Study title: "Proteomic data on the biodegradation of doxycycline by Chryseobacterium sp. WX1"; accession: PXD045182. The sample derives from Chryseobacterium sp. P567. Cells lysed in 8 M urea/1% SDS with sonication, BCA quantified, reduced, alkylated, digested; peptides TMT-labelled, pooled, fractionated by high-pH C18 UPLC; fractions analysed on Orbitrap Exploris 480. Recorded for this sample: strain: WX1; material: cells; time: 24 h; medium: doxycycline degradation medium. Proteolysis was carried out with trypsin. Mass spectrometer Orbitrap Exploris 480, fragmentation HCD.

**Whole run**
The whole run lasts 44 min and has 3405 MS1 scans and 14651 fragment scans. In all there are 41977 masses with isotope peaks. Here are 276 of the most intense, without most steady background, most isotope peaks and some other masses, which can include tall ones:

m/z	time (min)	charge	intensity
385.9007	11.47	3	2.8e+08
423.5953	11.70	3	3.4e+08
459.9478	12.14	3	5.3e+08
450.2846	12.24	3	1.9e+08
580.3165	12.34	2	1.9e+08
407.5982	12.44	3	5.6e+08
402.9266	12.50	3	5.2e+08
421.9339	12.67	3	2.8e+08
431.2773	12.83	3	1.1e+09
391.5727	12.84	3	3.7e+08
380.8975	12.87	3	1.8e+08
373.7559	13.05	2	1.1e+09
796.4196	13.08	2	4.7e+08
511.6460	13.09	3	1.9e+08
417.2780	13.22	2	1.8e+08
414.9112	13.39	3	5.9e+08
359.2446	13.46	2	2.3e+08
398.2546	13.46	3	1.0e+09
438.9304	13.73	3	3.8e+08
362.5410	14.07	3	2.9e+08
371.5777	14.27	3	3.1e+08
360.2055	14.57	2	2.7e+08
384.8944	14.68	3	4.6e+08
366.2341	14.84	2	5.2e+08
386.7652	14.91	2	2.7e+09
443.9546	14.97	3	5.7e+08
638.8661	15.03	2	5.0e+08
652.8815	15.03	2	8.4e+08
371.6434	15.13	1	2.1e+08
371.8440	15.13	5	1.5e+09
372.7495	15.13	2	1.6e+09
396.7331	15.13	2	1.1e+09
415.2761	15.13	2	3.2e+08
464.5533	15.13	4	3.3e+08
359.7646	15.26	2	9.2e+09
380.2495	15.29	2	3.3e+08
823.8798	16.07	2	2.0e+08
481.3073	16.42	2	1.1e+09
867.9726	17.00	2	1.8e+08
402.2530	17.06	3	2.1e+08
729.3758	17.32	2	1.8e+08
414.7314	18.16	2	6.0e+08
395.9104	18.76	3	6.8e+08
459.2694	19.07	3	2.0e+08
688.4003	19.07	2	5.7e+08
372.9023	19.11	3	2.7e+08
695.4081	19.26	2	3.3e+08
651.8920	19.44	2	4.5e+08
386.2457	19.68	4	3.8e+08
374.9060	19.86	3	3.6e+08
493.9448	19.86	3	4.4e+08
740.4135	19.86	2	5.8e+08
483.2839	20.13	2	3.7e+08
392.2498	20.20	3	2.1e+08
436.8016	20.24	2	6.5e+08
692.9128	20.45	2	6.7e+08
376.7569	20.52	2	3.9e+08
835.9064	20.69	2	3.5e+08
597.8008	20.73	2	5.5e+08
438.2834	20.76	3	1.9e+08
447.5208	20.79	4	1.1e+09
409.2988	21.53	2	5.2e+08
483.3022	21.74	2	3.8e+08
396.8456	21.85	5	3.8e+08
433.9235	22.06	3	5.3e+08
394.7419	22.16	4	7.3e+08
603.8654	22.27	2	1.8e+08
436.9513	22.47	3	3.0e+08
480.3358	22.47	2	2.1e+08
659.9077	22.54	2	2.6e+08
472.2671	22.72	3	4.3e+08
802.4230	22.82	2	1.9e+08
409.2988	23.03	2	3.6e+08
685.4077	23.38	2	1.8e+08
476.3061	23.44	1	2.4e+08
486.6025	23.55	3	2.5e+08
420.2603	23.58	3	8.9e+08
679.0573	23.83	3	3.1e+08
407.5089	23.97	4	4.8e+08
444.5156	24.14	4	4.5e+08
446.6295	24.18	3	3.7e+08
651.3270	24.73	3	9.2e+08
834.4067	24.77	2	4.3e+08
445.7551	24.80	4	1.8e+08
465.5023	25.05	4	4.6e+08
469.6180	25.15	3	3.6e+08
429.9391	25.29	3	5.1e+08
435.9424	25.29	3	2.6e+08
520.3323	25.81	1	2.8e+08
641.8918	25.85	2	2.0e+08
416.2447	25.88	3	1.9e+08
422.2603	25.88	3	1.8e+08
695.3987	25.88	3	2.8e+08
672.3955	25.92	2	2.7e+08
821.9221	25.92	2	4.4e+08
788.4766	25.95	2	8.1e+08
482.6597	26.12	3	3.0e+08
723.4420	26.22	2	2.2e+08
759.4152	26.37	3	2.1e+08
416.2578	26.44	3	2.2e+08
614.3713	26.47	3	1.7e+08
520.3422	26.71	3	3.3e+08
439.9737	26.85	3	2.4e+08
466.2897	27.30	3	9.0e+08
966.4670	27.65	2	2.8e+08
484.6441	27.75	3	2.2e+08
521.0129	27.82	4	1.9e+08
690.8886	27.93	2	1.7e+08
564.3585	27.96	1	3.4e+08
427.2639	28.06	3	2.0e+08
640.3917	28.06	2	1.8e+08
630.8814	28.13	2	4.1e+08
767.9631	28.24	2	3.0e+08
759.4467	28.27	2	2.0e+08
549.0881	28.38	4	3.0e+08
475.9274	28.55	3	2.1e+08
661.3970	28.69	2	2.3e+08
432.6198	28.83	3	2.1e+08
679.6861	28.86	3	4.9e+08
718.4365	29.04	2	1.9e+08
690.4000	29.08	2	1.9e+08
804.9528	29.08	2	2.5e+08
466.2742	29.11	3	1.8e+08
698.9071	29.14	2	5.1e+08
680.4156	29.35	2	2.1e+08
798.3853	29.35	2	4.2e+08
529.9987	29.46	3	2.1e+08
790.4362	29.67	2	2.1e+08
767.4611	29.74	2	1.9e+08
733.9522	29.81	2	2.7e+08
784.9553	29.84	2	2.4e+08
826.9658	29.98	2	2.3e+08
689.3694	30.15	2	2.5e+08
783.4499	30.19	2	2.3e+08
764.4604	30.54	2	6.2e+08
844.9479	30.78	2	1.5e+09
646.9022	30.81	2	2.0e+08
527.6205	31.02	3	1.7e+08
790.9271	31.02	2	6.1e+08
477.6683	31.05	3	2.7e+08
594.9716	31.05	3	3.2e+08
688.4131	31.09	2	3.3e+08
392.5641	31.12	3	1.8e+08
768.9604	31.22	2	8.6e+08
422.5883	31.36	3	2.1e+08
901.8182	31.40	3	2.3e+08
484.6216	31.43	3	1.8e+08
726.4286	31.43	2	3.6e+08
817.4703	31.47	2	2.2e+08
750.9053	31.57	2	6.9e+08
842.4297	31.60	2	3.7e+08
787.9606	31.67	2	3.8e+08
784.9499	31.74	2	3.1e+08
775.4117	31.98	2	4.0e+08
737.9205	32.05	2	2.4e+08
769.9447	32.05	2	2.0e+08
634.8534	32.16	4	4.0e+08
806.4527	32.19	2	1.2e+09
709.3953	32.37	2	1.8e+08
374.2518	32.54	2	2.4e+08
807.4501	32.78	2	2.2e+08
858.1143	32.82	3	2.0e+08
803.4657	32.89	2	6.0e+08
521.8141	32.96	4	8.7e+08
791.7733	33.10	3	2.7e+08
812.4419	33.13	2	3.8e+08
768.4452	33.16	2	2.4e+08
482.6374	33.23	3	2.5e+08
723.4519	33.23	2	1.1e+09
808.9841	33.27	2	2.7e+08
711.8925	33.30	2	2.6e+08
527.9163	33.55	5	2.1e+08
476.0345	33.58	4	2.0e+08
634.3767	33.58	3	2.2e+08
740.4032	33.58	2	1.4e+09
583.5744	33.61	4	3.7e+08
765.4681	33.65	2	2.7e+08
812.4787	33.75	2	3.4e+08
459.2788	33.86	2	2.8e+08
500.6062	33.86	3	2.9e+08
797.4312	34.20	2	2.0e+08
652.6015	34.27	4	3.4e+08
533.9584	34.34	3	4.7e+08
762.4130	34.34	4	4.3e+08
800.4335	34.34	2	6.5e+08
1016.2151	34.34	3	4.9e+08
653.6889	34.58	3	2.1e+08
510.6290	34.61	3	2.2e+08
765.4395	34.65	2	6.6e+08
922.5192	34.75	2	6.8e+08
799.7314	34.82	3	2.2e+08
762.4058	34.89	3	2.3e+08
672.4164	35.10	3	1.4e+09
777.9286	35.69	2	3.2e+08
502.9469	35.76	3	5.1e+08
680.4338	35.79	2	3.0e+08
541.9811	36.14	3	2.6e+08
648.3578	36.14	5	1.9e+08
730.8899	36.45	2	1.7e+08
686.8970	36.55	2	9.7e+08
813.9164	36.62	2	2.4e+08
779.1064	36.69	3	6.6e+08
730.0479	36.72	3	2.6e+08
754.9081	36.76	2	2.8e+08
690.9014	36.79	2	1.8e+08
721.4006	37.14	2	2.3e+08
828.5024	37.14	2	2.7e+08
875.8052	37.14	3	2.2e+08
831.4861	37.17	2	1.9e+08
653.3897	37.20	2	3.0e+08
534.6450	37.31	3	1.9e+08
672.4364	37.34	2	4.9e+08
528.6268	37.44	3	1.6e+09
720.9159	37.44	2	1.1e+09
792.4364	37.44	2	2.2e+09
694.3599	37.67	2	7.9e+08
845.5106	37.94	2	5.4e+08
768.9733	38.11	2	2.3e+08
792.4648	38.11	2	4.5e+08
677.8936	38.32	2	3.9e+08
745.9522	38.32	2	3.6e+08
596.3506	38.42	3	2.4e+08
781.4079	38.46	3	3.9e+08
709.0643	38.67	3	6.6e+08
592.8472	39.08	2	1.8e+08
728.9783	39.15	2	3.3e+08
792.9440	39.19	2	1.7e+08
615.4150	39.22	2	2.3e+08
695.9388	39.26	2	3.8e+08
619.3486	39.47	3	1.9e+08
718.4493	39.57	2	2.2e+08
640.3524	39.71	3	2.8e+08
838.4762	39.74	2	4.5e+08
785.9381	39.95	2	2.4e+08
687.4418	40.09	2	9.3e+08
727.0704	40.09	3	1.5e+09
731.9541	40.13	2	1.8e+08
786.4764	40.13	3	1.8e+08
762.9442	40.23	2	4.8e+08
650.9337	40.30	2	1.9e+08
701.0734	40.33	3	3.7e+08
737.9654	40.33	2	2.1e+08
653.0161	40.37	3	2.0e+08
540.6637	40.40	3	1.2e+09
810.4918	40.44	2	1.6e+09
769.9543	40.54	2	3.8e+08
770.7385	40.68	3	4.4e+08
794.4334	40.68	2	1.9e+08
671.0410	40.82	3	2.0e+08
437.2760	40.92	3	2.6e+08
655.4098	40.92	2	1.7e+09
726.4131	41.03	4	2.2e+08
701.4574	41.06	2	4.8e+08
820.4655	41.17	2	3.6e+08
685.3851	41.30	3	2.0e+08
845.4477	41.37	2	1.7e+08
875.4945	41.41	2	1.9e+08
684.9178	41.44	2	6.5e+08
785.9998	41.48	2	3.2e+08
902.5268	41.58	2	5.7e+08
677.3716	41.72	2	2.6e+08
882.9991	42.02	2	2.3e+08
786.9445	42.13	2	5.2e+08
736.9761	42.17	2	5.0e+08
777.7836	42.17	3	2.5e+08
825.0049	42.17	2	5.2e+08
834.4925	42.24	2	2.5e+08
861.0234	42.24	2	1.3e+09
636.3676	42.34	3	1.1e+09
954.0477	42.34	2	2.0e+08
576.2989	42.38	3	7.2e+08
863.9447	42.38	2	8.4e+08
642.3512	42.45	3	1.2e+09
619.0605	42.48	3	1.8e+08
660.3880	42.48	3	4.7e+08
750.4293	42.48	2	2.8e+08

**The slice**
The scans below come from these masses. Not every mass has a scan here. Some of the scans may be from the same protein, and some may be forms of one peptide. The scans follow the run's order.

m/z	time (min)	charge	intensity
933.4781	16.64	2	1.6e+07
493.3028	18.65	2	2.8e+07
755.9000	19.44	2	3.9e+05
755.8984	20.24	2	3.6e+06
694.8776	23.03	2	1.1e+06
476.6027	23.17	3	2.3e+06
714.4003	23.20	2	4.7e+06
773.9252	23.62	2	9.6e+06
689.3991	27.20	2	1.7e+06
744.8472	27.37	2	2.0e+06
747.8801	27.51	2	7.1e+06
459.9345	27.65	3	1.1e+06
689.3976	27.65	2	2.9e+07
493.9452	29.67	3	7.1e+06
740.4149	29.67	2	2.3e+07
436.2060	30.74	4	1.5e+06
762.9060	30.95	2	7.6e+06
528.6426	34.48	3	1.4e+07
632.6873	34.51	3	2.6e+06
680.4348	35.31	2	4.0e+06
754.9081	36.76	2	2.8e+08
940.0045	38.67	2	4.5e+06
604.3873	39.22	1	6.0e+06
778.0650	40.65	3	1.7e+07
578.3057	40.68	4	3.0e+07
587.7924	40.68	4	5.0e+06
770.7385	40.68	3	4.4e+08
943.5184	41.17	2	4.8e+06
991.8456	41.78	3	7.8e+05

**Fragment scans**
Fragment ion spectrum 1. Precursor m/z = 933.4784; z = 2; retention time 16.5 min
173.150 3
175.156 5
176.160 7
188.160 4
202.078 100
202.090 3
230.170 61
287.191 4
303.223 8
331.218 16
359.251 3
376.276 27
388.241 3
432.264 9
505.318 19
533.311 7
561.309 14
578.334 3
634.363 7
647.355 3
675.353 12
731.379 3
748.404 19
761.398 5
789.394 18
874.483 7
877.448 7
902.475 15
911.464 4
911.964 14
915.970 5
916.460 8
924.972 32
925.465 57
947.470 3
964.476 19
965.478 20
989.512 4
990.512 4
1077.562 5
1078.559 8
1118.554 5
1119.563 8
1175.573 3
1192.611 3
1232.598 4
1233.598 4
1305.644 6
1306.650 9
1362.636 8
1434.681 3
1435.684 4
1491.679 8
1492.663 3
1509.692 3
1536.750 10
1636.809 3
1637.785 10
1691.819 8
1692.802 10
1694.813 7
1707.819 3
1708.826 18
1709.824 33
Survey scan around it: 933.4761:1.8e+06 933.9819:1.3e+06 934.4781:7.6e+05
Identified fragments: 376.276 is y1 | 505.318 is y2 | 634.363 is y3 | 748.404 is y4 | 877.448 is y5 | 964.476 is y6 | 1077.562 is y7 | 1305.644 is y9 | 1434.681 is y10 | 331.218 is b1 | 432.264 is b2 | 561.309 is b3 | 675.353 is b4 | 789.394 is b5 | 902.475 is b6 | 989.512 is b7 | 1118.554 is b8 | 1232.598 is b9 | 359.251 is y1-NH3 | 731.379 is y4-NH3 | 303.223 is a1 | 533.311 is a3 | 647.355 is a4 | 761.398 is a5 | 874.483 is a6 | 924.972 is prec-NH3++ | 230.170 is whole tag | 965.478 is y6 isotope | 990.512 is b7 isotope | 1233.598 is b9 isotope | 1306.650 is y9 isotope | 1435.684 is y10 isotope
Assignment: [+229.1629]-TTENNLSENEEK[+229.1629] (firm, 99%)

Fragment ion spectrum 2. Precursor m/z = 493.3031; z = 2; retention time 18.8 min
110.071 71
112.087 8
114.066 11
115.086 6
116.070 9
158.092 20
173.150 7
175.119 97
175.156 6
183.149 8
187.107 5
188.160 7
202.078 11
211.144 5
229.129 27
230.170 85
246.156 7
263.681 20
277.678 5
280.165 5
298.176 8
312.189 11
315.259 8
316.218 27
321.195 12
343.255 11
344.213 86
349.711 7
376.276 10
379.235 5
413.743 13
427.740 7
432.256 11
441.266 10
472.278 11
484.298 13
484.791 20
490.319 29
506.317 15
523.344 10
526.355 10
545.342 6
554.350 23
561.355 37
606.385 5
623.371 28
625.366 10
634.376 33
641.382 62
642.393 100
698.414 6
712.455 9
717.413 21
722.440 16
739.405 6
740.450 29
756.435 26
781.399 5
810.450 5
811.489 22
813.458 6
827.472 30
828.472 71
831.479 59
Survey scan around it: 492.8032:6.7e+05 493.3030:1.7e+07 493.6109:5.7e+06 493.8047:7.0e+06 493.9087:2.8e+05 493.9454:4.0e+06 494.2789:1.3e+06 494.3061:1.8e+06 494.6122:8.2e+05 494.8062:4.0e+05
Identified fragments: 175.119 is y1 | 246.156 is y2 | 432.256 is y4 | 545.342 is y5 | 642.393 is y6 | 344.213 is b1 | 441.266 is b2 | 554.350 is b3 | 641.382 is b4 | 740.450 is b5 | 811.489 is b6 | 158.092 is y1-NH3 | 229.129 is y2-NH3 | 625.366 is y6-NH3 | 623.371 is b4-H2O | 722.440 is b5-H2O | 316.218 is a1 | 526.355 is a3 | 712.455 is a5 | 484.298 is prec-H2O++ | 484.791 is prec-NH3++ | 183.149 is int PI-CO | 187.107 is int SV | 211.144 is int PI | 280.165 is int PIS-H2O | 298.176 is int PIS | 112.087 is imm R-NH3 | 230.170 is whole tag
Assignment: [+229.1629]-NPISVAR (firm, 99%)

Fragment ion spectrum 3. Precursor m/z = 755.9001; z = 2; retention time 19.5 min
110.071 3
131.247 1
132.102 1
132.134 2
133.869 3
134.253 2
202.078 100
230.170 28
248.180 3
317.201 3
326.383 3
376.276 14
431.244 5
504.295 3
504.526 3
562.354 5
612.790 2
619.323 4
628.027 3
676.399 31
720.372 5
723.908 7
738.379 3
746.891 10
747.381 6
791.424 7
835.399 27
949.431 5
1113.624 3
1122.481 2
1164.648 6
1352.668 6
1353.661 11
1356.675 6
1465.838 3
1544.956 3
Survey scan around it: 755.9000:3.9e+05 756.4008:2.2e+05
Identified fragments: 376.276 is y1 | 562.354 is y2 | 676.399 is y3 | 791.424 is y4 | 317.201 is b1 | 431.244 is b2 | 619.323 is b4 | 720.372 is b5 | 835.399 is b6 | 504.295 is a3 | 746.891 is prec-H2O++ | 747.381 is prec-NH3++ | 230.170 is whole tag
Assignment: [+229.1629]-SNTSTDNWK[+229.1629] (firm, 99%)

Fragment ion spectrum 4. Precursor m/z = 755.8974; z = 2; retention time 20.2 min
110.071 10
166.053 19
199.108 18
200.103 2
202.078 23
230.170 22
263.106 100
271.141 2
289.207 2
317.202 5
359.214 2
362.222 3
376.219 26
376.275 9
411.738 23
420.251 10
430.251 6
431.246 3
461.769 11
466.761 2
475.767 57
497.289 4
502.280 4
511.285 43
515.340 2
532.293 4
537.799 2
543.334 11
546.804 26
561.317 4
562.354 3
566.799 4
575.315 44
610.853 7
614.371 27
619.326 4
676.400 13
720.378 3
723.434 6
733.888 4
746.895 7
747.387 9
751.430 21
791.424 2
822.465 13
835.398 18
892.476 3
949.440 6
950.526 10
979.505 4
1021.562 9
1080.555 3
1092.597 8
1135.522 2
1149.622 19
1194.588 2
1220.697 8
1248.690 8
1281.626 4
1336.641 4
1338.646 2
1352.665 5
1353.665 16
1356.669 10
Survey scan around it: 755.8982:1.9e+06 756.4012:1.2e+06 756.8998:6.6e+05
Same precursor as scan 3. Shared peaks include that scan's b2, b4, b5, b6, y1, y2, y3 and y4.
Identified fragments: 376.275 is y1 | 562.354 is y2 | 676.400 is y3 | 791.424 is y4 | 892.476 is y5 | 979.505 is y6 | 1080.555 is y7 | 1194.588 is y8 | 317.202 is b1 | 431.246 is b2 | 532.293 is b3 | 619.326 is b4 | 720.378 is b5 | 835.398 is b6 | 949.440 is b7 | 1135.522 is b8 | 289.207 is a1 | 746.895 is prec-H2O++ | 747.387 is prec-NH3++ | 230.170 is whole tag
Assignment: [+229.1629]-SNTSTDNWK[+229.1629] (good, 90%)

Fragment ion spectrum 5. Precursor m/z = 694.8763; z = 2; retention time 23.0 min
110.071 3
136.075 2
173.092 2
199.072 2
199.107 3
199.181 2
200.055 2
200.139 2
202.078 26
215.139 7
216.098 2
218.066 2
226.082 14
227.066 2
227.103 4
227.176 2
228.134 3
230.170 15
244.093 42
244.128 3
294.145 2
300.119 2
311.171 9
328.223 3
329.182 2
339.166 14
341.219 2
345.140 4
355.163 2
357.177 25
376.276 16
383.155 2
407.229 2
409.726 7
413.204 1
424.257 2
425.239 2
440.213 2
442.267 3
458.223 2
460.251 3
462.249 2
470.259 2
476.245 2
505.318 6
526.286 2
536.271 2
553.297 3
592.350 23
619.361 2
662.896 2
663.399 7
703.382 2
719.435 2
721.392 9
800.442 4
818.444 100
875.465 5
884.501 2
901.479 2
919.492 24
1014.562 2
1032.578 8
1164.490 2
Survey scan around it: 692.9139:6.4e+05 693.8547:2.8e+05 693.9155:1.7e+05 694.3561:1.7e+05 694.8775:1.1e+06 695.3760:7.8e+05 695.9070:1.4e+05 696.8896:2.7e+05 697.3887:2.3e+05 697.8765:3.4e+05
Identified fragments: 376.276 is y1 | 505.318 is y2 | 592.350 is y3 | 721.392 is y4 | 818.444 is y5 | 409.726 is y5++ | 919.492 is y6 | 460.251 is y6++ | 1032.578 is y7 | 244.093 is b2 | 357.177 is b3 | 470.259 is b4 | 703.382 is y4-H2O | 800.442 is y5-H2O | 901.479 is y6-H2O | 1014.562 is y7-H2O | 226.082 is b2-H2O | 227.066 is b2-NH3 | 339.166 is b3-H2O | 553.297 is b5-H2O | 216.098 is a2 | 329.182 is a3 | 442.267 is a4 | 199.107 is int TP | 199.181 is int LL-CO | 200.139 is int NL-CO | 215.139 is int LT | 227.103 is int PE | 227.176 is int LL | 228.134 is int NL | 328.223 is int LLT | 341.219 is int NLL | 230.170 is whole tag
Assignment: ENLLTPESEK[+229.1629] (good, 90%); ENILTPESEK[+229.1629] (speculative, 10%)

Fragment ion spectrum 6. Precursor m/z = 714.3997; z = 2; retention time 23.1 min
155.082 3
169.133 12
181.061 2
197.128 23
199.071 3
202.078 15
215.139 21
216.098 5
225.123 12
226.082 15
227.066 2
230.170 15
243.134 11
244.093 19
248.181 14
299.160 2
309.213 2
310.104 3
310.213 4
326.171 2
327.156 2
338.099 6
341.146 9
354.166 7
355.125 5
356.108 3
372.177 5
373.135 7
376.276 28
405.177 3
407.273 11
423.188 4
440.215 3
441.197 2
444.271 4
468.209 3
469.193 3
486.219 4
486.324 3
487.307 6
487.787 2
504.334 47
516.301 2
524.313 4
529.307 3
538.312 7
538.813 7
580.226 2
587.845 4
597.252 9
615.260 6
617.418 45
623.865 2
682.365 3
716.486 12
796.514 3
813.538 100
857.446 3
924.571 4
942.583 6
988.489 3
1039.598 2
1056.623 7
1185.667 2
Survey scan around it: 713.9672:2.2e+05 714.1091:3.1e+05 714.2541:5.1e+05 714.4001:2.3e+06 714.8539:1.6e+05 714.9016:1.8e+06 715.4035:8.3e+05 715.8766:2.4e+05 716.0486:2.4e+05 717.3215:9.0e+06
Identified fragments: 376.276 is y1 | 504.334 is y2 | 617.418 is y3 | 716.486 is y4 | 813.538 is y5 | 407.273 is y5++ | 942.583 is y6 | 1056.623 is y7 | 1185.667 is y8 | 243.134 is b2 | 372.177 is b3 | 486.219 is b4 | 615.260 is b5 | 486.324 is y2-H2O | 487.307 is y2-NH3 | 796.514 is y5-NH3 | 924.571 is y6-H2O | 1039.598 is y7-NH3 | 225.123 is b2-H2O | 354.166 is b3-H2O | 468.209 is b4-H2O | 469.193 is b4-NH3 | 597.252 is b5-H2O | 215.139 is a2 | 169.133 is int PV-CO | 197.128 is int PV | 216.098 is int EN-CO | 226.082 is int EN-H2O | 244.093 is int EN | 310.213 is int PVI | 326.171 is int EPV | 341.146 is int NEP | 355.125 is int ENE-H2O | 373.135 is int ENE | 440.215 is int NEPV | 230.170 is whole tag
Assignment: ELENEPVIQK[+229.1629] (firm, 99%)

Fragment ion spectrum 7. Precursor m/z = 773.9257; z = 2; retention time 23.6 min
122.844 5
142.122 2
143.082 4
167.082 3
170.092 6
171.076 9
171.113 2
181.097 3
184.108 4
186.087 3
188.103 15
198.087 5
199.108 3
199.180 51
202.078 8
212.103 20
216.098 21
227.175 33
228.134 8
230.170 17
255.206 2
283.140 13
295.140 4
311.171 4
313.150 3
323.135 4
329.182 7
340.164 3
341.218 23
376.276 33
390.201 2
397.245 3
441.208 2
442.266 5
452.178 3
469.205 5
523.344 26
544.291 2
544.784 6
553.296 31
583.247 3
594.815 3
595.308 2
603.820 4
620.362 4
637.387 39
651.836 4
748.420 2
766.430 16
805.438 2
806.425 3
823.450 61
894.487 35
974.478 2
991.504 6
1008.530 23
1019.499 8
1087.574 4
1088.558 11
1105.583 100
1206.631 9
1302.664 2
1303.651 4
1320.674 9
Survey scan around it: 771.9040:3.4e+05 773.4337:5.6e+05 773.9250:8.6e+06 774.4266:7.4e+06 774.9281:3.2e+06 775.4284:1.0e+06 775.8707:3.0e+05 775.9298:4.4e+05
Identified fragments: 376.276 is y1 | 523.344 is y2 | 637.387 is y3 | 766.430 is y4 | 823.450 is y5 | 894.487 is y6 | 1008.530 is y7 | 1105.583 is y8 | 553.296 is y8++ | 1206.631 is y9 | 603.820 is y9++ | 1320.674 is y10 | 227.175 is b2 | 341.218 is b3 | 442.266 is b4 | 620.362 is y3-NH3 | 748.420 is y4-H2O | 805.438 is y5-H2O | 806.425 is y5-NH3 | 991.504 is y7-NH3 | 1087.574 is y8-H2O | 1088.558 is y8-NH3 | 544.291 is y8-H2O++ | 544.784 is y8-NH3++ | 594.815 is y9-H2O++ | 595.308 is y9-NH3++ | 1302.664 is y10-H2O | 1303.651 is y10-NH3 | 651.836 is y10-H2O++ | 199.180 is a2 | 171.113 is int TP-CO | 181.097 is int TP-H2O | 184.108 is int PN-CO | 186.087 is int NA | 188.103 is int NT-CO | 198.087 is int NT-H2O | 199.108 is int TP | 212.103 is int PN | 216.098 is int NT | 228.134 is int IN | 283.140 is int PNA | 295.140 is int NTP-H2O | 311.171 is int INT-H2O | 313.150 is int NTP | 329.182 is int INT | 340.164 is int PNAG | 469.205 is int PNAGE | 583.247 is int PNAGEN | 230.170 is whole tag
Assignment: IINTPNAGENFK[+229.1629] (firm, 99%)

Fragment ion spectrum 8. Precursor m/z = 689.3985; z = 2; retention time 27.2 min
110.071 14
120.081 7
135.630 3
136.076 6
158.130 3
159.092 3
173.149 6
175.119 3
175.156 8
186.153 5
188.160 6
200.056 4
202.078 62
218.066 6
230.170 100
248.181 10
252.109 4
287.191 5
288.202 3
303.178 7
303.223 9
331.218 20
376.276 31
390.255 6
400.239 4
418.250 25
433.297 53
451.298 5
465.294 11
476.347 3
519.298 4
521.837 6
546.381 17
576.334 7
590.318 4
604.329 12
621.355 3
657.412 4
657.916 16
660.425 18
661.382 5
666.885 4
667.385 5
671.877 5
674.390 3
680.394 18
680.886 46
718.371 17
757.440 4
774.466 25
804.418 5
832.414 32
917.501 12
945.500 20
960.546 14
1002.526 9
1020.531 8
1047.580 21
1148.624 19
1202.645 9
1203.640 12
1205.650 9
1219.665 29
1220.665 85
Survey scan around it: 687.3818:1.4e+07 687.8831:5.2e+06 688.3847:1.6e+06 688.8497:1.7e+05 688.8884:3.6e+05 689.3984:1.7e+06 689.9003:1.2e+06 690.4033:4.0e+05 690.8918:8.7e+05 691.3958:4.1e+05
Identified fragments: 376.276 is y1 | 433.297 is y2 | 546.381 is y3 | 660.425 is y4 | 774.466 is y5 | 960.546 is y6 | 1047.580 is y7 | 331.218 is b1 | 418.250 is b2 | 604.329 is b3 | 718.371 is b4 | 832.414 is b5 | 945.500 is b6 | 1002.526 is b7 | 757.440 is y5-NH3 | 400.239 is b2-H2O | 303.223 is a1 | 390.255 is a2 | 576.334 is a3 | 804.418 is a5 | 917.501 is a6 | 680.394 is prec-H2O++ | 680.886 is prec-NH3++ | 159.092 is imm W | 230.170 is whole tag
Assignment: [+229.1629]-TSWNNIGK[+229.1629] (firm, 99%)

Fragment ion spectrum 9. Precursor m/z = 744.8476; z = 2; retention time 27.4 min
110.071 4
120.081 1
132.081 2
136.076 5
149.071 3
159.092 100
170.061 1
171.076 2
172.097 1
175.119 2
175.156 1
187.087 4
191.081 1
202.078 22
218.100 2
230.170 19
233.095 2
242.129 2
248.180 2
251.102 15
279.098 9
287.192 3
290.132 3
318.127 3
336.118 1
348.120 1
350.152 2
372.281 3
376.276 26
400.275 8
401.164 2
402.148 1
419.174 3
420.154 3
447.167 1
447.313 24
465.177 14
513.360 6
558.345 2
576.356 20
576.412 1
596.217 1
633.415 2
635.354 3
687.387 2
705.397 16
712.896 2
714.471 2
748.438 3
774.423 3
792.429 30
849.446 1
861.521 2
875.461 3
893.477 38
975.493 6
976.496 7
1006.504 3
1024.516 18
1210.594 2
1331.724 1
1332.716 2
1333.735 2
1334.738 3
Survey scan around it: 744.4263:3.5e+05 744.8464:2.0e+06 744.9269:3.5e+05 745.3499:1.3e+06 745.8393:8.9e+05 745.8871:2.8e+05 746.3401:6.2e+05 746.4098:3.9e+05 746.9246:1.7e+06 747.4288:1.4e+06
Identified fragments: 376.276 is y1 | 447.313 is y2 | 576.356 is y3 | 705.397 is y4 | 792.429 is y5 | 893.477 is y6 | 1024.516 is y7 | 1210.594 is y8 | 279.098 is b2 | 465.177 is b3 | 596.217 is b4 | 558.345 is y3-H2O | 687.387 is y4-H2O | 774.423 is y5-H2O | 875.461 is y6-H2O | 1006.504 is y7-H2O | 447.167 is b3-H2O | 251.102 is a2 | 233.095 is int MT | 290.132 is int WM-CO | 318.127 is int WM | 350.152 is int YW | 401.164 is int WMT-H2O | 419.174 is int WMT | 136.076 is imm Y | 159.092 is imm W | 230.170 is whole tag
Assignment: DYWMTSEEAK[+229.1629] (firm, 99%)

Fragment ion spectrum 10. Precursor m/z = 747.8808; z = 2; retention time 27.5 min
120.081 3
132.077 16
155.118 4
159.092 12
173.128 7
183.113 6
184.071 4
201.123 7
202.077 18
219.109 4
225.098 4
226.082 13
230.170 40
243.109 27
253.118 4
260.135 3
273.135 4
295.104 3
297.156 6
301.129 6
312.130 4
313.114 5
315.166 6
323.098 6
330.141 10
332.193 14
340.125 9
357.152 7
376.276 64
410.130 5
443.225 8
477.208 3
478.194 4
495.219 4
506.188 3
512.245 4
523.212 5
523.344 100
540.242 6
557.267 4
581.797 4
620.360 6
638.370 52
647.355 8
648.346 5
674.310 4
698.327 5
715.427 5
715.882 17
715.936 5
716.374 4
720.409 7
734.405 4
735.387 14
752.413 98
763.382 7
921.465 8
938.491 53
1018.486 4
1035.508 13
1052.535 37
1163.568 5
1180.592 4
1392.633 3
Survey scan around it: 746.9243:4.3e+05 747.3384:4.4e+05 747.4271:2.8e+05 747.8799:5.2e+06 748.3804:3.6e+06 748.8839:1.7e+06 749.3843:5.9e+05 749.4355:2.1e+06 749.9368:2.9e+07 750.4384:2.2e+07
Identified fragments: 376.276 is y1 | 523.344 is y2 | 638.370 is y3 | 752.413 is y4 | 938.491 is y5 | 1052.535 is y6 | 1180.592 is y7 | 201.123 is b2 | 315.166 is b3 | 443.225 is b4 | 557.267 is b5 | 620.360 is y3-H2O | 734.405 is y4-H2O | 735.387 is y4-NH3 | 921.465 is y5-NH3 | 1035.508 is y6-NH3 | 1163.568 is y7-NH3 | 581.797 is y7-H2O++ | 183.113 is b2-H2O | 297.156 is b3-H2O | 540.242 is b5-NH3 | 173.128 is a2 | 243.109 is int NQ | 273.135 is int NW-CO | 301.129 is int NW | 312.130 is int SNQ-H2O | 330.141 is int SNQ | 357.152 is int NQN | 120.081 is imm F | 159.092 is imm W | 230.170 is whole tag
Assignment: LSNQNWNDFK[+229.1629] (firm, 99%)

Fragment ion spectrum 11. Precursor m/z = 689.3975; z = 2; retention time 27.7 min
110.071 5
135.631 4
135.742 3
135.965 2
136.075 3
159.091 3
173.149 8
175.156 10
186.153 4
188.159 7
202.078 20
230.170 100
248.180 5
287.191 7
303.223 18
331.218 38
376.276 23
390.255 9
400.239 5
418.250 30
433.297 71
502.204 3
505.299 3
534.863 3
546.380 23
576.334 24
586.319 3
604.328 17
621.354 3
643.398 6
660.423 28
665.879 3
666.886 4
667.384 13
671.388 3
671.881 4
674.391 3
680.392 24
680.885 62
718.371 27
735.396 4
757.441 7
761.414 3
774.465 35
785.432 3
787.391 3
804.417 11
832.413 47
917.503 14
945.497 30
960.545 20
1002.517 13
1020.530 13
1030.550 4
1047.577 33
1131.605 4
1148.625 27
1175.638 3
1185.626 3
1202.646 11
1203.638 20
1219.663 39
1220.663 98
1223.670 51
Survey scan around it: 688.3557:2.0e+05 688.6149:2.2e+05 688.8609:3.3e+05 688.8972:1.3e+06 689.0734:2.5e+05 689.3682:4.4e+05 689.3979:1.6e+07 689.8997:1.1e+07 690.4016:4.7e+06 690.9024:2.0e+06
Same precursor as scan 8. Shared peaks include scan 8's b7, y1, y2, y3, y4, y5, y6 and y7.
Identified fragments: 376.276 is y1 | 433.297 is y2 | 546.380 is y3 | 660.423 is y4 | 774.465 is y5 | 960.545 is y6 | 1047.577 is y7 | 331.218 is b1 | 418.250 is b2 | 604.328 is b3 | 718.371 is b4 | 832.413 is b5 | 945.497 is b6 | 1002.517 is b7 | 643.398 is y4-NH3 | 757.441 is y5-NH3 | 1030.550 is y7-NH3 | 400.239 is b2-H2O | 586.319 is b3-H2O | 303.223 is a1 | 390.255 is a2 | 576.334 is a3 | 804.417 is a5 | 917.503 is a6 | 680.392 is prec-H2O++ | 680.885 is prec-NH3++ | 502.204 is int SWNN | 159.091 is imm W | 230.170 is whole tag
Assignment: [+229.1629]-TSWNNIGK[+229.1629] (firm, 99%)

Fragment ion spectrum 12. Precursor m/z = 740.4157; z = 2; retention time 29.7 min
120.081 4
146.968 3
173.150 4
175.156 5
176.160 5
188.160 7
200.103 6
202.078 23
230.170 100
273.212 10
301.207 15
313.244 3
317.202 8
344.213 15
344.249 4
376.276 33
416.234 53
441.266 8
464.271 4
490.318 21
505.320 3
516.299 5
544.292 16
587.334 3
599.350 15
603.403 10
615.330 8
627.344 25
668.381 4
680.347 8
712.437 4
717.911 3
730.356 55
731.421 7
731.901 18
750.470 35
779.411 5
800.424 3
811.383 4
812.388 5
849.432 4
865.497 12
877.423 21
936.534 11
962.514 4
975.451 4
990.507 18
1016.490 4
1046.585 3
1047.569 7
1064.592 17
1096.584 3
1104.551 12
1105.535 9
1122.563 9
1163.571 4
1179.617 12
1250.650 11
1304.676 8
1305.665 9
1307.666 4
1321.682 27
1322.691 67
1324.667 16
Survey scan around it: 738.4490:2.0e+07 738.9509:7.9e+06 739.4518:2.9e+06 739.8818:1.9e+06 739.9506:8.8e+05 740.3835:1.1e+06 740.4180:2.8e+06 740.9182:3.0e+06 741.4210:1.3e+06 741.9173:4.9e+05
Identified fragments: 376.276 is y1 | 490.318 is y2 | 603.403 is y3 | 750.470 is y4 | 865.497 is y5 | 936.534 is y6 | 1064.592 is y7 | 1179.617 is y8 | 301.207 is b1 | 416.234 is b2 | 544.292 is b3 | 615.330 is b4 | 730.356 is b5 | 877.423 is b6 | 990.507 is b7 | 1104.551 is b8 | 1046.585 is y7-H2O | 1047.569 is y7-NH3 | 273.212 is a1 | 516.299 is a3 | 587.334 is a4 | 849.432 is a6 | 962.514 is a7 | 731.901 is prec-NH3++ | 200.103 is int QA | 120.081 is imm F | 230.170 is whole tag
Assignment: [+229.1629]-ADQADFLNK[+229.1629] (firm, 99%)

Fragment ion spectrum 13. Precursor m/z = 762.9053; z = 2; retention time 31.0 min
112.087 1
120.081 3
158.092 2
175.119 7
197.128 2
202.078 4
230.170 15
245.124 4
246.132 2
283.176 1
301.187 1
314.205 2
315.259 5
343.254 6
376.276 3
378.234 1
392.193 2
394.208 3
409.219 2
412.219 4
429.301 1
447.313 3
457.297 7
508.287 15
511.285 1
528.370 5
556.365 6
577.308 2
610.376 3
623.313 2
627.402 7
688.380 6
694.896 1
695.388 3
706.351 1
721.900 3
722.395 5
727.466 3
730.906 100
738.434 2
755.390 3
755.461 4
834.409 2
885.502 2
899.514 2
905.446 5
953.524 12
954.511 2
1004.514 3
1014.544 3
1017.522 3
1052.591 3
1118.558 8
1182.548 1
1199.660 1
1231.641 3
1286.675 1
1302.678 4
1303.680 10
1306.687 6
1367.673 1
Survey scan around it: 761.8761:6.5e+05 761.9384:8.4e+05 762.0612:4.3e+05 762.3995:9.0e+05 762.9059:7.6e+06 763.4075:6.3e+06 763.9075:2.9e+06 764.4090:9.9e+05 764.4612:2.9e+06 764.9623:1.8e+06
Identified fragments: 175.119 is y1 | 409.219 is y3 | 508.287 is y4 | 623.313 is y5 | 1182.548 is y10 | 343.254 is b1 | 457.297 is b2 | 556.365 is b3 | 627.402 is b4 | 755.461 is b5 | 1017.522 is b7 | 158.092 is y1-NH3 | 245.124 is y2-NH3 | 392.193 is y3-NH3 | 706.351 is y6-CH4SO | 834.409 is y7-CH4SO | 905.446 is y8-CH4SO | 1004.514 is y9-CH4SO | 1118.558 is y10-CH4SO | 610.376 is b4-NH3 | 738.434 is b5-NH3 | 953.524 is b7-CH4SO | 1052.591 is b8-CH4SO | 1199.660 is b9-CH4SO | 315.259 is a1 | 429.301 is a2 | 528.370 is a3 | 727.466 is a5 | 730.906 is prec-CH4SO++ | 112.087 is imm R-NH3 | 120.081 is imm F | 230.170 is whole tag
Assignment: [+229.1629]-LNVAQM[+15.9949]DVFSR (firm, 99%)

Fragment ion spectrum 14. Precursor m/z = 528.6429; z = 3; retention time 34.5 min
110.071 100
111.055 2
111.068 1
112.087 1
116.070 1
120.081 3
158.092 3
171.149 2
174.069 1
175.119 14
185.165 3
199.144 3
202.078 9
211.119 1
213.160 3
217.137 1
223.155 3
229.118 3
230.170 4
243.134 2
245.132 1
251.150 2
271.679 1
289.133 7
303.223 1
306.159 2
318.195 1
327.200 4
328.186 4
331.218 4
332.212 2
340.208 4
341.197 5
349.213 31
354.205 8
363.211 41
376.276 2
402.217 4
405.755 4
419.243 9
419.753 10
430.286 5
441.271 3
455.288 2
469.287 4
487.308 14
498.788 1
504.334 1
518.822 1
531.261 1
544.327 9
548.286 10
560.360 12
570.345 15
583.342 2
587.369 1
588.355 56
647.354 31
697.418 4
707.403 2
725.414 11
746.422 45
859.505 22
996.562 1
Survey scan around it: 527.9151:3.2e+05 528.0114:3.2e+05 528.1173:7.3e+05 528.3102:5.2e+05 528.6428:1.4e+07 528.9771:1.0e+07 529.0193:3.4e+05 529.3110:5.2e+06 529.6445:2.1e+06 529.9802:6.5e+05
Identified fragments: 175.119 is y1 | 306.159 is y2 | 419.243 is y3 | 548.286 is y4 | 647.354 is y5 | 746.422 is y6 | 859.505 is y7 | 996.562 is y8 | 498.788 is y8++ | 331.218 is b1 | 430.286 is b2 | 487.308 is b3 | 588.355 is b4 | 725.414 is b5 | 363.211 is b5++ | 419.753 is b6++ | 469.287 is b7++ | 518.822 is b8++ | 583.342 is b9++ | 158.092 is y1-NH3 | 289.133 is y2-NH3 | 402.217 is y3-NH3 | 531.261 is y4-NH3 | 570.345 is b4-H2O | 707.403 is b5-H2O | 354.205 is b5-H2O++ | 303.223 is a1 | 560.360 is a4 | 697.418 is a5 | 171.149 is int VV-CO | 185.165 is int LV-CO | 199.144 is int VV | 213.160 is int LV | 217.137 is int LM-CO | 223.155 is int HL-CO | 229.118 is int VE | 243.134 is int EL | 245.132 is int LM | 251.150 is int HL | 328.186 is int VVE | 441.271 is int LVVE | 110.071 is imm H | 112.087 is imm R-NH3 | 230.170 is whole tag
Assignment: [+229.1629]-TVGTHLVVELMR (firm, 99%)

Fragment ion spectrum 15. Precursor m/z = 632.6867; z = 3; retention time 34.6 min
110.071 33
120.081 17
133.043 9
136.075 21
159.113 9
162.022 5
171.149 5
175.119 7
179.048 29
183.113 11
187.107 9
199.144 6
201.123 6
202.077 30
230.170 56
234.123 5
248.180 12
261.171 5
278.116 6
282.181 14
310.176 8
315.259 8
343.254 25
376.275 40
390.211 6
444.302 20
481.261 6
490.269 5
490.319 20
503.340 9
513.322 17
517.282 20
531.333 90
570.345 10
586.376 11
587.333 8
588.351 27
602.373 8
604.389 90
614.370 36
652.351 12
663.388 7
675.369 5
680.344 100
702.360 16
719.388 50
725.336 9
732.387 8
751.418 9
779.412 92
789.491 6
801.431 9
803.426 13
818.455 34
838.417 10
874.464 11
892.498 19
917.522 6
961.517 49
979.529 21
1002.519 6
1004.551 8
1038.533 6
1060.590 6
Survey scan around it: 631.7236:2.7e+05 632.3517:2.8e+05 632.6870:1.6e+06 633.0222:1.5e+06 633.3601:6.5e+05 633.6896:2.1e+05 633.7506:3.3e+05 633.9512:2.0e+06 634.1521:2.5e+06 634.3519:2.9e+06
Identified fragments: 376.275 is y1 | 490.319 is y2 | 719.388 is y4 | 818.455 is y5 | 917.522 is y6 | 1004.551 is y7 | 517.282 is b3 | 680.344 is b4 | 779.412 is b5 | 892.498 is b6 | 979.529 is b7 | 587.333 is y3-NH3 | 702.360 is y4-NH3 | 801.431 is y5-NH3 | 961.517 is b7-H2O | 1060.590 is b8-H2O | 652.351 is a4 | 751.418 is a5 | 159.113 is int SV-CO | 171.149 is int VV-CO | 183.113 is int LS-H2O | 187.107 is int SV | 199.144 is int VV | 201.123 is int LS | 136.075 is imm Y | 230.170 is whole tag
Assignment: [+229.1629]-ETGYVLSVVDNNK[+229.1629] (firm, 99%)

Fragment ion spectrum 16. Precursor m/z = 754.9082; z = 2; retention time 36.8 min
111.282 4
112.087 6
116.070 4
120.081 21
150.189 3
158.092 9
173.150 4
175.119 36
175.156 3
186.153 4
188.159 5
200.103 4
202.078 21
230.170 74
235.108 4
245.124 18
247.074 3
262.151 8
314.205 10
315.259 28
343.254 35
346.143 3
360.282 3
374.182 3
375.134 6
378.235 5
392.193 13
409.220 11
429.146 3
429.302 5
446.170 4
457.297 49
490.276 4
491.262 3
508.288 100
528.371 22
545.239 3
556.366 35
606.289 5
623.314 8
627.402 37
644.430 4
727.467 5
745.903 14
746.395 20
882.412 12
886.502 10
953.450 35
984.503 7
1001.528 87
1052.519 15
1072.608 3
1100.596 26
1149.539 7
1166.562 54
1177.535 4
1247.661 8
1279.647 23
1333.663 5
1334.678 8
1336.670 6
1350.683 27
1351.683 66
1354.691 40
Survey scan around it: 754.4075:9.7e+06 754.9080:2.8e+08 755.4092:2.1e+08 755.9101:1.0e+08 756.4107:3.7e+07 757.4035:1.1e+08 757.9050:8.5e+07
Compared with scan 13, this peptide measures about 15.99 Da lighter. The peaks in common include scan 13's b1, b2, b3, b4, y1, y3, y4 and y5. Shifted by that mass: scan 13's b7 to 1001.528, y10 to 1166.562.
Identified fragments: 175.119 is y1 | 262.151 is y2 | 409.220 is y3 | 508.288 is y4 | 623.314 is y5 | 882.412 is y7 | 953.450 is y8 | 1052.519 is y9 | 1166.562 is y10 | 343.254 is b1 | 457.297 is b2 | 556.366 is b3 | 627.402 is b4 | 886.502 is b6 | 1001.528 is b7 | 1100.596 is b8 | 1247.661 is b9 | 158.092 is y1-NH3 | 245.124 is y2-NH3 | 392.193 is y3-NH3 | 490.276 is y4-H2O | 491.262 is y4-NH3 | 606.289 is y5-NH3 | 1149.539 is y10-NH3 | 984.503 is b7-NH3 | 315.259 is a1 | 429.302 is a2 | 528.371 is a3 | 1072.608 is a8 | 745.903 is prec-H2O++ | 746.395 is prec-NH3++ | 200.103 is int AQ | 235.108 is int FS | 247.074 is int MD | 346.143 is int MDV | 375.134 is int QMD | 446.170 is int AQMD | 112.087 is imm R-NH3 | 120.081 is imm F | 230.170 is whole tag
Assignment: [+229.1629]-LNVAQMDVFSR (firm, 99%)

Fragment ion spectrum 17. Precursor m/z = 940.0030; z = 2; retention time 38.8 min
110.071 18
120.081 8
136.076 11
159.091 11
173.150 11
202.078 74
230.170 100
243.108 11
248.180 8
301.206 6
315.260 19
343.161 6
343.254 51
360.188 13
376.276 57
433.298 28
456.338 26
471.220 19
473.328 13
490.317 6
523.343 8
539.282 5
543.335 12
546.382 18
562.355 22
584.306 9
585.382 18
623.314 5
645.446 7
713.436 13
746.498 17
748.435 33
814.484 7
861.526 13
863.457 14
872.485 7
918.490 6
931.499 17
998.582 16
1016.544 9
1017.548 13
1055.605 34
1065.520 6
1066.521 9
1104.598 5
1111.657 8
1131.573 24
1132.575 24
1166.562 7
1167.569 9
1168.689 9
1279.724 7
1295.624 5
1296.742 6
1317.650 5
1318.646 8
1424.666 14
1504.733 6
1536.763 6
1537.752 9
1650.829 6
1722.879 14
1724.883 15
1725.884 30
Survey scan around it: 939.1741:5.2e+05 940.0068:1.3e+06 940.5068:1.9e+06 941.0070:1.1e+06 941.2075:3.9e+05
Identified fragments: 376.276 is y1 | 562.355 is y2 | 748.435 is y3 | 863.457 is y4 | 1065.520 is y6 | 1166.562 is y7 | 1536.763 is y10 | 343.254 is b1 | 456.338 is b2 | 585.382 is b3 | 713.436 is b4 | 814.484 is b5 | 1016.544 is b7 | 1131.573 is b8 | 1317.650 is b9 | 315.260 is a1 | 931.499 is prec-NH3++ | 159.091 is imm W | 230.170 is whole tag | 1132.575 is b8 isotope | 1167.569 is y7 isotope | 1318.646 is b9 isotope
Assignment: [+229.1629]-LIEQTSDDWWK[+229.1629] (firm, 99%)

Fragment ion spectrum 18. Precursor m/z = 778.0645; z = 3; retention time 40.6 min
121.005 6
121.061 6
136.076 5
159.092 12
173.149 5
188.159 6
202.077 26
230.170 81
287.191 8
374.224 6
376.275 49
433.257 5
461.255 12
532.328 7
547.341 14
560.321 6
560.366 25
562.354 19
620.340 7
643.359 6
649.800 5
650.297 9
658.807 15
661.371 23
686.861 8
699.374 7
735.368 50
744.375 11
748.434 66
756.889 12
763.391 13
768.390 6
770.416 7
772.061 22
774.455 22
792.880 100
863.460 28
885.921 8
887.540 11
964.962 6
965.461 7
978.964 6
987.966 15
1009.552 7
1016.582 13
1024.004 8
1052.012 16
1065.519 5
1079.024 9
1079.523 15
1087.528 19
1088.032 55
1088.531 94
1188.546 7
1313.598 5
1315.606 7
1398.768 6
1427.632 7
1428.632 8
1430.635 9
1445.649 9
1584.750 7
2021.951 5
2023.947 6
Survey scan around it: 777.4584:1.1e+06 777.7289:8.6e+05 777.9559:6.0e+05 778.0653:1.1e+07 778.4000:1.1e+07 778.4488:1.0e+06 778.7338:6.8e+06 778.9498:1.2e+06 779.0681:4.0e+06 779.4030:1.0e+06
Identified fragments: none made
Assignment: unassigned

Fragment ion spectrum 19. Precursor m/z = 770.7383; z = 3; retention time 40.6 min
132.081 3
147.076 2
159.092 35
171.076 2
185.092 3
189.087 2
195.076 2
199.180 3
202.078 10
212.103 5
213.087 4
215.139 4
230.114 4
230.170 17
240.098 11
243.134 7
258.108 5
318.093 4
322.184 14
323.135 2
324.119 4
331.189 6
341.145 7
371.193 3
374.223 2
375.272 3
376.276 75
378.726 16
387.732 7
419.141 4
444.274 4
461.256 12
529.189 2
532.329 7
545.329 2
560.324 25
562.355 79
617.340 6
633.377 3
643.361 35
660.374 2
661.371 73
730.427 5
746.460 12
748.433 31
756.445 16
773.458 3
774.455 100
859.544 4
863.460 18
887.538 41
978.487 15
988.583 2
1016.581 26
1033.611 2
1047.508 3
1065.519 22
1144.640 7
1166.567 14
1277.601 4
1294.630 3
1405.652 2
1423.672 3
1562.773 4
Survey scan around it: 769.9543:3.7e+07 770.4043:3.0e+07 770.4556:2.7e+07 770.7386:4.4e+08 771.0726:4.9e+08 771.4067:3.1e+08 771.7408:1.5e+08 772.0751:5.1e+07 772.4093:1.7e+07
Against scan 17, this peptide measures about 431.20 Da heavier. The peaks in common include scan 17's y1, y2, y3, y4, y6 and y7. Shifted by that mass: scan 17's b1 to 774.455 (b6 here), b2 to 887.538 (b7 here), b3 to 1016.581 (b8 here), b4 to 1144.640 (b9 here), b8 to 1562.773 (b13 here).
Identified fragments: 376.276 is y1 | 562.355 is y2 | 748.433 is y3 | 863.460 is y4 | 978.487 is y5 | 1065.519 is y6 | 1166.567 is y7 | 1294.630 is y8 | 1423.672 is y9 | 374.223 is b2 | 461.256 is b3 | 560.324 is b4 | 661.371 is b5 | 774.455 is b6 | 887.538 is b7 | 1016.581 is b8 | 1144.640 is b9 | 1562.773 is b13 | 545.329 is y2-NH3 | 730.427 is y3-H2O | 1047.508 is y6-H2O | 1277.601 is y8-NH3 | 1405.652 is y9-H2O | 643.361 is b5-H2O | 756.445 is b6-H2O | 532.329 is a4 | 633.377 is a5 | 746.460 is a6 | 859.544 is a7 | 988.583 is a8 | 171.076 is int TS-H2O | 189.087 is int TS | 212.103 is int QT-H2O | 215.139 is int TL | 230.114 is int QT | 240.098 is int EQ-H2O | 243.134 is int IE | 258.108 is int EQ | 318.093 is int SDD | 371.193 is int IEQ | 419.141 is int TSDD | 159.092 is imm W | 230.170 is whole tag
Assignment: [+229.1629]-GSSVTLIEQTSDDWWK[+229.1629] (firm, 99%)

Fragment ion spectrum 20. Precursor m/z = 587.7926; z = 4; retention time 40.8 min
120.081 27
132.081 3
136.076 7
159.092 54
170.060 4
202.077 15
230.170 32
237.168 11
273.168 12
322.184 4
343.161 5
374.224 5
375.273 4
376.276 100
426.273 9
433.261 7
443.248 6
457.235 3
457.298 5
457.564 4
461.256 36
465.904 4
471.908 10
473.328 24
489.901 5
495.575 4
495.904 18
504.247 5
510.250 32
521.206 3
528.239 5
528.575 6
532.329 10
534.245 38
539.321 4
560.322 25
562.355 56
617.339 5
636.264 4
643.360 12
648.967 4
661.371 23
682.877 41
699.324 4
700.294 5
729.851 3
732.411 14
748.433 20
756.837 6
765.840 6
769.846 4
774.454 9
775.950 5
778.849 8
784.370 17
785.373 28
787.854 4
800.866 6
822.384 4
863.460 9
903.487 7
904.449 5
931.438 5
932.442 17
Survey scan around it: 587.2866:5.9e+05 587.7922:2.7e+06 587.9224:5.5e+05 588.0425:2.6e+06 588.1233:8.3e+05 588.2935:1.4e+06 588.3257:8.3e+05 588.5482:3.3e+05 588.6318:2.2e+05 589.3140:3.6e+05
Relative to scan 19, the neutral mass is about 37.95 Da heavier. The peaks in common include scan 19's b3, b4, b5, b6, y1, y2, y3 and y4.
Identified fragments: 376.276 is y1 | 562.355 is y2 | 748.433 is y3 | 863.460 is y4 | 787.854 is y10++ | 374.224 is b2 | 461.256 is b3 | 560.322 is b4 | 661.371 is b5 | 774.454 is b6 | 273.168 is y2-NH3++ | 778.849 is y10-H2O++ | 443.248 is b3-H2O | 643.360 is b5-H2O | 433.261 is a3 | 532.329 is a4 | 159.092 is imm W | 230.170 is whole tag
Assignment: [+229.1629]-GSSVTLIEQTSDDWWK[+229.1629] plus a calcium ion in place of two protons (+37.947 Da), site not determined (good, 90%)

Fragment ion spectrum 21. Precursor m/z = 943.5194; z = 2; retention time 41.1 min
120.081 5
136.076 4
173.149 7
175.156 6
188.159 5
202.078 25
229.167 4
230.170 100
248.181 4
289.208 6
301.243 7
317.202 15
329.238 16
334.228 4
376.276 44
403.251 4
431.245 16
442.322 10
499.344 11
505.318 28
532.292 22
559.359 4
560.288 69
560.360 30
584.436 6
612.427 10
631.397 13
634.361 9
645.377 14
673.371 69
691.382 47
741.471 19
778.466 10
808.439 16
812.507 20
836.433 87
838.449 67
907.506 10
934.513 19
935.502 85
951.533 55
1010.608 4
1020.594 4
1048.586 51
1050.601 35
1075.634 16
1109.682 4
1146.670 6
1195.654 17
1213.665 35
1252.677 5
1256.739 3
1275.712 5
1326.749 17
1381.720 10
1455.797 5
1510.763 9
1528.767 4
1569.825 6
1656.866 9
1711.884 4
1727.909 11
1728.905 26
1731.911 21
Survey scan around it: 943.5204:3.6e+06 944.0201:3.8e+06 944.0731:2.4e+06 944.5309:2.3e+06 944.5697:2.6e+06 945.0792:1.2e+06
Identified fragments: 376.276 is y1 | 505.318 is y2 | 634.361 is y3 | 691.382 is y4 | 838.449 is y5 | 951.533 is y6 | 1050.601 is y7 | 1213.665 is y8 | 1326.749 is y9 | 1455.797 is y10 | 1569.825 is y11 | 317.202 is b1 | 431.245 is b2 | 560.288 is b3 | 673.371 is b4 | 836.433 is b5 | 935.502 is b6 | 1048.586 is b7 | 1195.654 is b8 | 1252.677 is b9 | 1381.720 is b10 | 1510.763 is b11 | 289.208 is a1 | 403.251 is a2 | 532.292 is a3 | 645.377 is a4 | 808.439 is a5 | 907.506 is a6 | 1020.594 is a7 | 934.513 is prec-H2O++ | 120.081 is imm F | 136.076 is imm Y | 230.170 is whole tag
Assignment: [+229.1629]-SNELYVIFGEEK[+229.1629] (firm, 99%)

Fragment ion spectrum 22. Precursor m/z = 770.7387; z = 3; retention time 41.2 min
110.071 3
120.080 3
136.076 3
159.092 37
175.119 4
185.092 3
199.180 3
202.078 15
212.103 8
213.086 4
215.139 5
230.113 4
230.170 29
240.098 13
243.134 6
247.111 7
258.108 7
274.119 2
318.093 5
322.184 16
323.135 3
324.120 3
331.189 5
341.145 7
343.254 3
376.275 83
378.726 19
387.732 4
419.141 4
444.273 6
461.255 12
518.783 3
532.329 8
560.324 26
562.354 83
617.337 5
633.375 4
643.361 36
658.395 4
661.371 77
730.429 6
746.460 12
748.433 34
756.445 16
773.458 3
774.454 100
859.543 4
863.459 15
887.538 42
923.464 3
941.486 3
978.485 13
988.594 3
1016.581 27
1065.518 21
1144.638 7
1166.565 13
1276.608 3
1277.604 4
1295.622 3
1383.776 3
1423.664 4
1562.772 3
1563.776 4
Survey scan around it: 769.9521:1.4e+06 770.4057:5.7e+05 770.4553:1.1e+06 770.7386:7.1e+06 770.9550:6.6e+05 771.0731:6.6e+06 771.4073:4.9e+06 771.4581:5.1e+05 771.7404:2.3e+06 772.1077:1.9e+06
Same precursor as scan 19. Shared peaks include scan 19's y1, y2, y3, y4, y5, y6, y7 and y9.
Identified fragments: 376.275 is y1 | 562.354 is y2 | 748.433 is y3 | 863.459 is y4 | 978.485 is y5 | 1065.518 is y6 | 1166.565 is y7 | 1423.664 is y9 | 461.255 is b3 | 560.324 is b4 | 661.371 is b5 | 774.454 is b6 | 887.538 is b7 | 1016.581 is b8 | 1144.638 is b9 | 1562.772 is b13 | 1276.608 is y8-H2O | 1277.604 is y8-NH3 | 643.361 is b5-H2O | 756.445 is b6-H2O | 532.329 is a4 | 633.375 is a5 | 746.460 is a6 | 859.543 is a7 | 212.103 is int QT-H2O | 215.139 is int TL | 230.113 is int QT | 240.098 is int EQ-H2O | 243.134 is int IE | 258.108 is int EQ | 318.093 is int SDD | 419.141 is int TSDD | 159.092 is imm W | 230.170 is whole tag | 1563.776 is b13 isotope
Assignment: [+229.1629]-GSSVTLIEQTSDDWWK[+229.1629] (firm, 99%)

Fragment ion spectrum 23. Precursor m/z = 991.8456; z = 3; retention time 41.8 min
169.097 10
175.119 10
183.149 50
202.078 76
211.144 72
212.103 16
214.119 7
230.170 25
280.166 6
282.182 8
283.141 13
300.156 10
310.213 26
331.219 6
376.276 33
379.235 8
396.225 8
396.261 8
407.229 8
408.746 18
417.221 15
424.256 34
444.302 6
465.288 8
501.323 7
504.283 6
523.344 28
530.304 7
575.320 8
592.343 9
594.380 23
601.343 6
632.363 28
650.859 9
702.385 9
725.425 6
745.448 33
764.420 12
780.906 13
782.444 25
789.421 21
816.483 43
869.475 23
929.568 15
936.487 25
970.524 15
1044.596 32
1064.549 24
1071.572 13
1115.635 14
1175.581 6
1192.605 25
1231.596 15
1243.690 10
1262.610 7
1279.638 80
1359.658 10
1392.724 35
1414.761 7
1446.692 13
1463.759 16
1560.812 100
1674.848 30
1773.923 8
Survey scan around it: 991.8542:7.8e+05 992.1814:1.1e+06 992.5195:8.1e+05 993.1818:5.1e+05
Identified fragments: 376.276 is y1 | 523.344 is y2 | 594.380 is y3 | 725.425 is y4 | 782.444 is y5 | 869.475 is y6 | 970.524 is y7 | 1071.572 is y8 | 1231.596 is y9 | 1359.658 is y11 | 1446.692 is y12 | 331.219 is b1 | 444.302 is b2 | 501.323 is b3 | 632.363 is b4 | 745.448 is b5 | 816.483 is b6 | 929.568 is b7 | 1044.596 is b8 | 1115.635 is b9 | 1243.690 is b10 | 1414.761 is b12 | 300.156 is int ALD | 230.170 is whole tag
Assignment: [+229.1629]-TIGMIALDAQGNLSGAC[+57.0215]TTSGMAFK[+229.1629] (firm, 99%)

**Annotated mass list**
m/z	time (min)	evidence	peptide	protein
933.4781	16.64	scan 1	[+229.1629]-TTENNLSENEEK[+229.1629]	DUF349 domain-containing protein (A0A411DPI9)
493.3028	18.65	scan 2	[+229.1629]-NPISVAR	Twin-arginine translocation signal domain-containing protein (A0AAD0YWA5)
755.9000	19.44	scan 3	[+229.1629]-SNTSTDNWK[+229.1629]	DUF349 domain-containing protein (A0A411DPI9)
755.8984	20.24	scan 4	[+229.1629]-SNTSTDNWK[+229.1629]	DUF349 domain-containing protein (A0A411DPI9)
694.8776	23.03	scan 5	ENLLTPESEK[+229.1629]	Twin-arginine translocation signal domain-containing protein (A0AAD0YWA5)
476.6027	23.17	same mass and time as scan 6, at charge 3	ELENEPVIQK[+229.1629]	DUF349 domain-containing protein (A0A411DPI9)
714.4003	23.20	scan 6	ELENEPVIQK[+229.1629]	DUF349 domain-containing protein (A0A411DPI9)
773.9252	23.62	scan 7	IINTPNAGENFK[+229.1629]	DUF349 domain-containing protein (A0A411DPI9)
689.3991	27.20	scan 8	[+229.1629]-TSWNNIGK[+229.1629]	DUF349 domain-containing protein (A0A411DPI9)
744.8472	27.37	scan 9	DYWMTSEEAK[+229.1629]	clpP
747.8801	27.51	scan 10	LSNQNWNDFK[+229.1629]	DUF349 domain-containing protein (A0A411DPI9)
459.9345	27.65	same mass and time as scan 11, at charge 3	[+229.1629]-TSWNNIGK[+229.1629]	DUF349 domain-containing protein (A0A411DPI9)
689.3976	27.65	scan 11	[+229.1629]-TSWNNIGK[+229.1629]	DUF349 domain-containing protein (A0A411DPI9)
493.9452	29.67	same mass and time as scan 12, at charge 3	[+229.1629]-ADQADFLNK[+229.1629]	Nucleoid-associated protein (A0A411DJK3)
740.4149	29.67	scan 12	[+229.1629]-ADQADFLNK[+229.1629]	Nucleoid-associated protein (A0A411DJK3)
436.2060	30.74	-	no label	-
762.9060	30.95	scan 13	[+229.1629]-LNVAQM[+15.9949]DVFSR	clpP
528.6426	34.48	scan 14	[+229.1629]-TVGTHLVVELMR	Twin-arginine translocation signal domain-containing protein (A0AAD0YWA5)
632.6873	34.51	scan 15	[+229.1629]-ETGYVLSVVDNNK[+229.1629]	Nucleoid-associated protein (A0A411DJK3)
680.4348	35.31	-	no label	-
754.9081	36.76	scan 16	[+229.1629]-LNVAQMDVFSR	clpP
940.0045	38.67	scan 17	[+229.1629]-LIEQTSDDWWK[+229.1629]	SH3 domain-containing protein (A0A411DJK0)
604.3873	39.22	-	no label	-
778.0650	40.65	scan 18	no label	-
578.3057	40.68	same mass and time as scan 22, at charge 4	[+229.1629]-GSSVTLIEQTSDDWWK[+229.1629]	SH3 domain-containing protein (A0A411DJK0)
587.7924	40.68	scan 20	[+229.1629]-GSSVTLIEQTSDDWWK[+229.1629] and a calcium ion in place of two protons (+37.947 Da), position not fixed by the fragments	SH3 domain-containing protein (A0A411DJK0)
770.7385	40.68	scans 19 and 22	[+229.1629]-GSSVTLIEQTSDDWWK[+229.1629]	SH3 domain-containing protein (A0A411DJK0)
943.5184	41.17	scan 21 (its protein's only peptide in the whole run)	[+229.1629]-SNELYVIFGEEK[+229.1629]	Ribokinase (A0A411DJS6) (rests on one peptide)
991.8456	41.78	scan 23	[+229.1629]-TIGMIALDAQGNLSGAC[+57.0215]TTSGMAFK[+229.1629]	Twin-arginine translocation signal domain-containing protein (A0AAD0YWA5)

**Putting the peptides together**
- Scans 1, 3, 4, 6, 7, 8, 10 and 11: 6 peptides of DUF349 domain-containing protein (EU348_14245, A0A411DPI9, Chryseobacterium indologenes). These scans cover residues 2-13, 61-72, 232-241, 347-356, 447-455 and 486-493 of its 599 residues.
- Scans 2, 5, 14 and 23: 4 peptides of Twin-arginine translocation signal domain-containing protein (EG352_22210, A0AAD0YWA5, Chryseobacterium indologenes). These scans cover residues 123-129, 157-166, 188-212 and 248-259 of its 331 residues.
- Scans 9, 13 and 16: 2 peptides of ATP-dependent Clp protease proteolytic subunit (clpP, A0A0N0ZYY9, Chryseobacterium indologenes). These scans cover residues 44-54 and 203-212 of its 228 residues.
- Scans 12 and 15: 2 peptides of Nucleoid-associated protein (EU348_04635, A0A411DJK3, Chryseobacterium indologenes). These scans cover residues 166-178 and 226-234 of its 337 residues.
- Scans 17, 19, 20 and 22: 2 peptides of SH3 domain-containing protein (EU348_04815, A0A411DJK0, Chryseobacterium indologenes). These scans cover residues 106-121 of its 139 residues.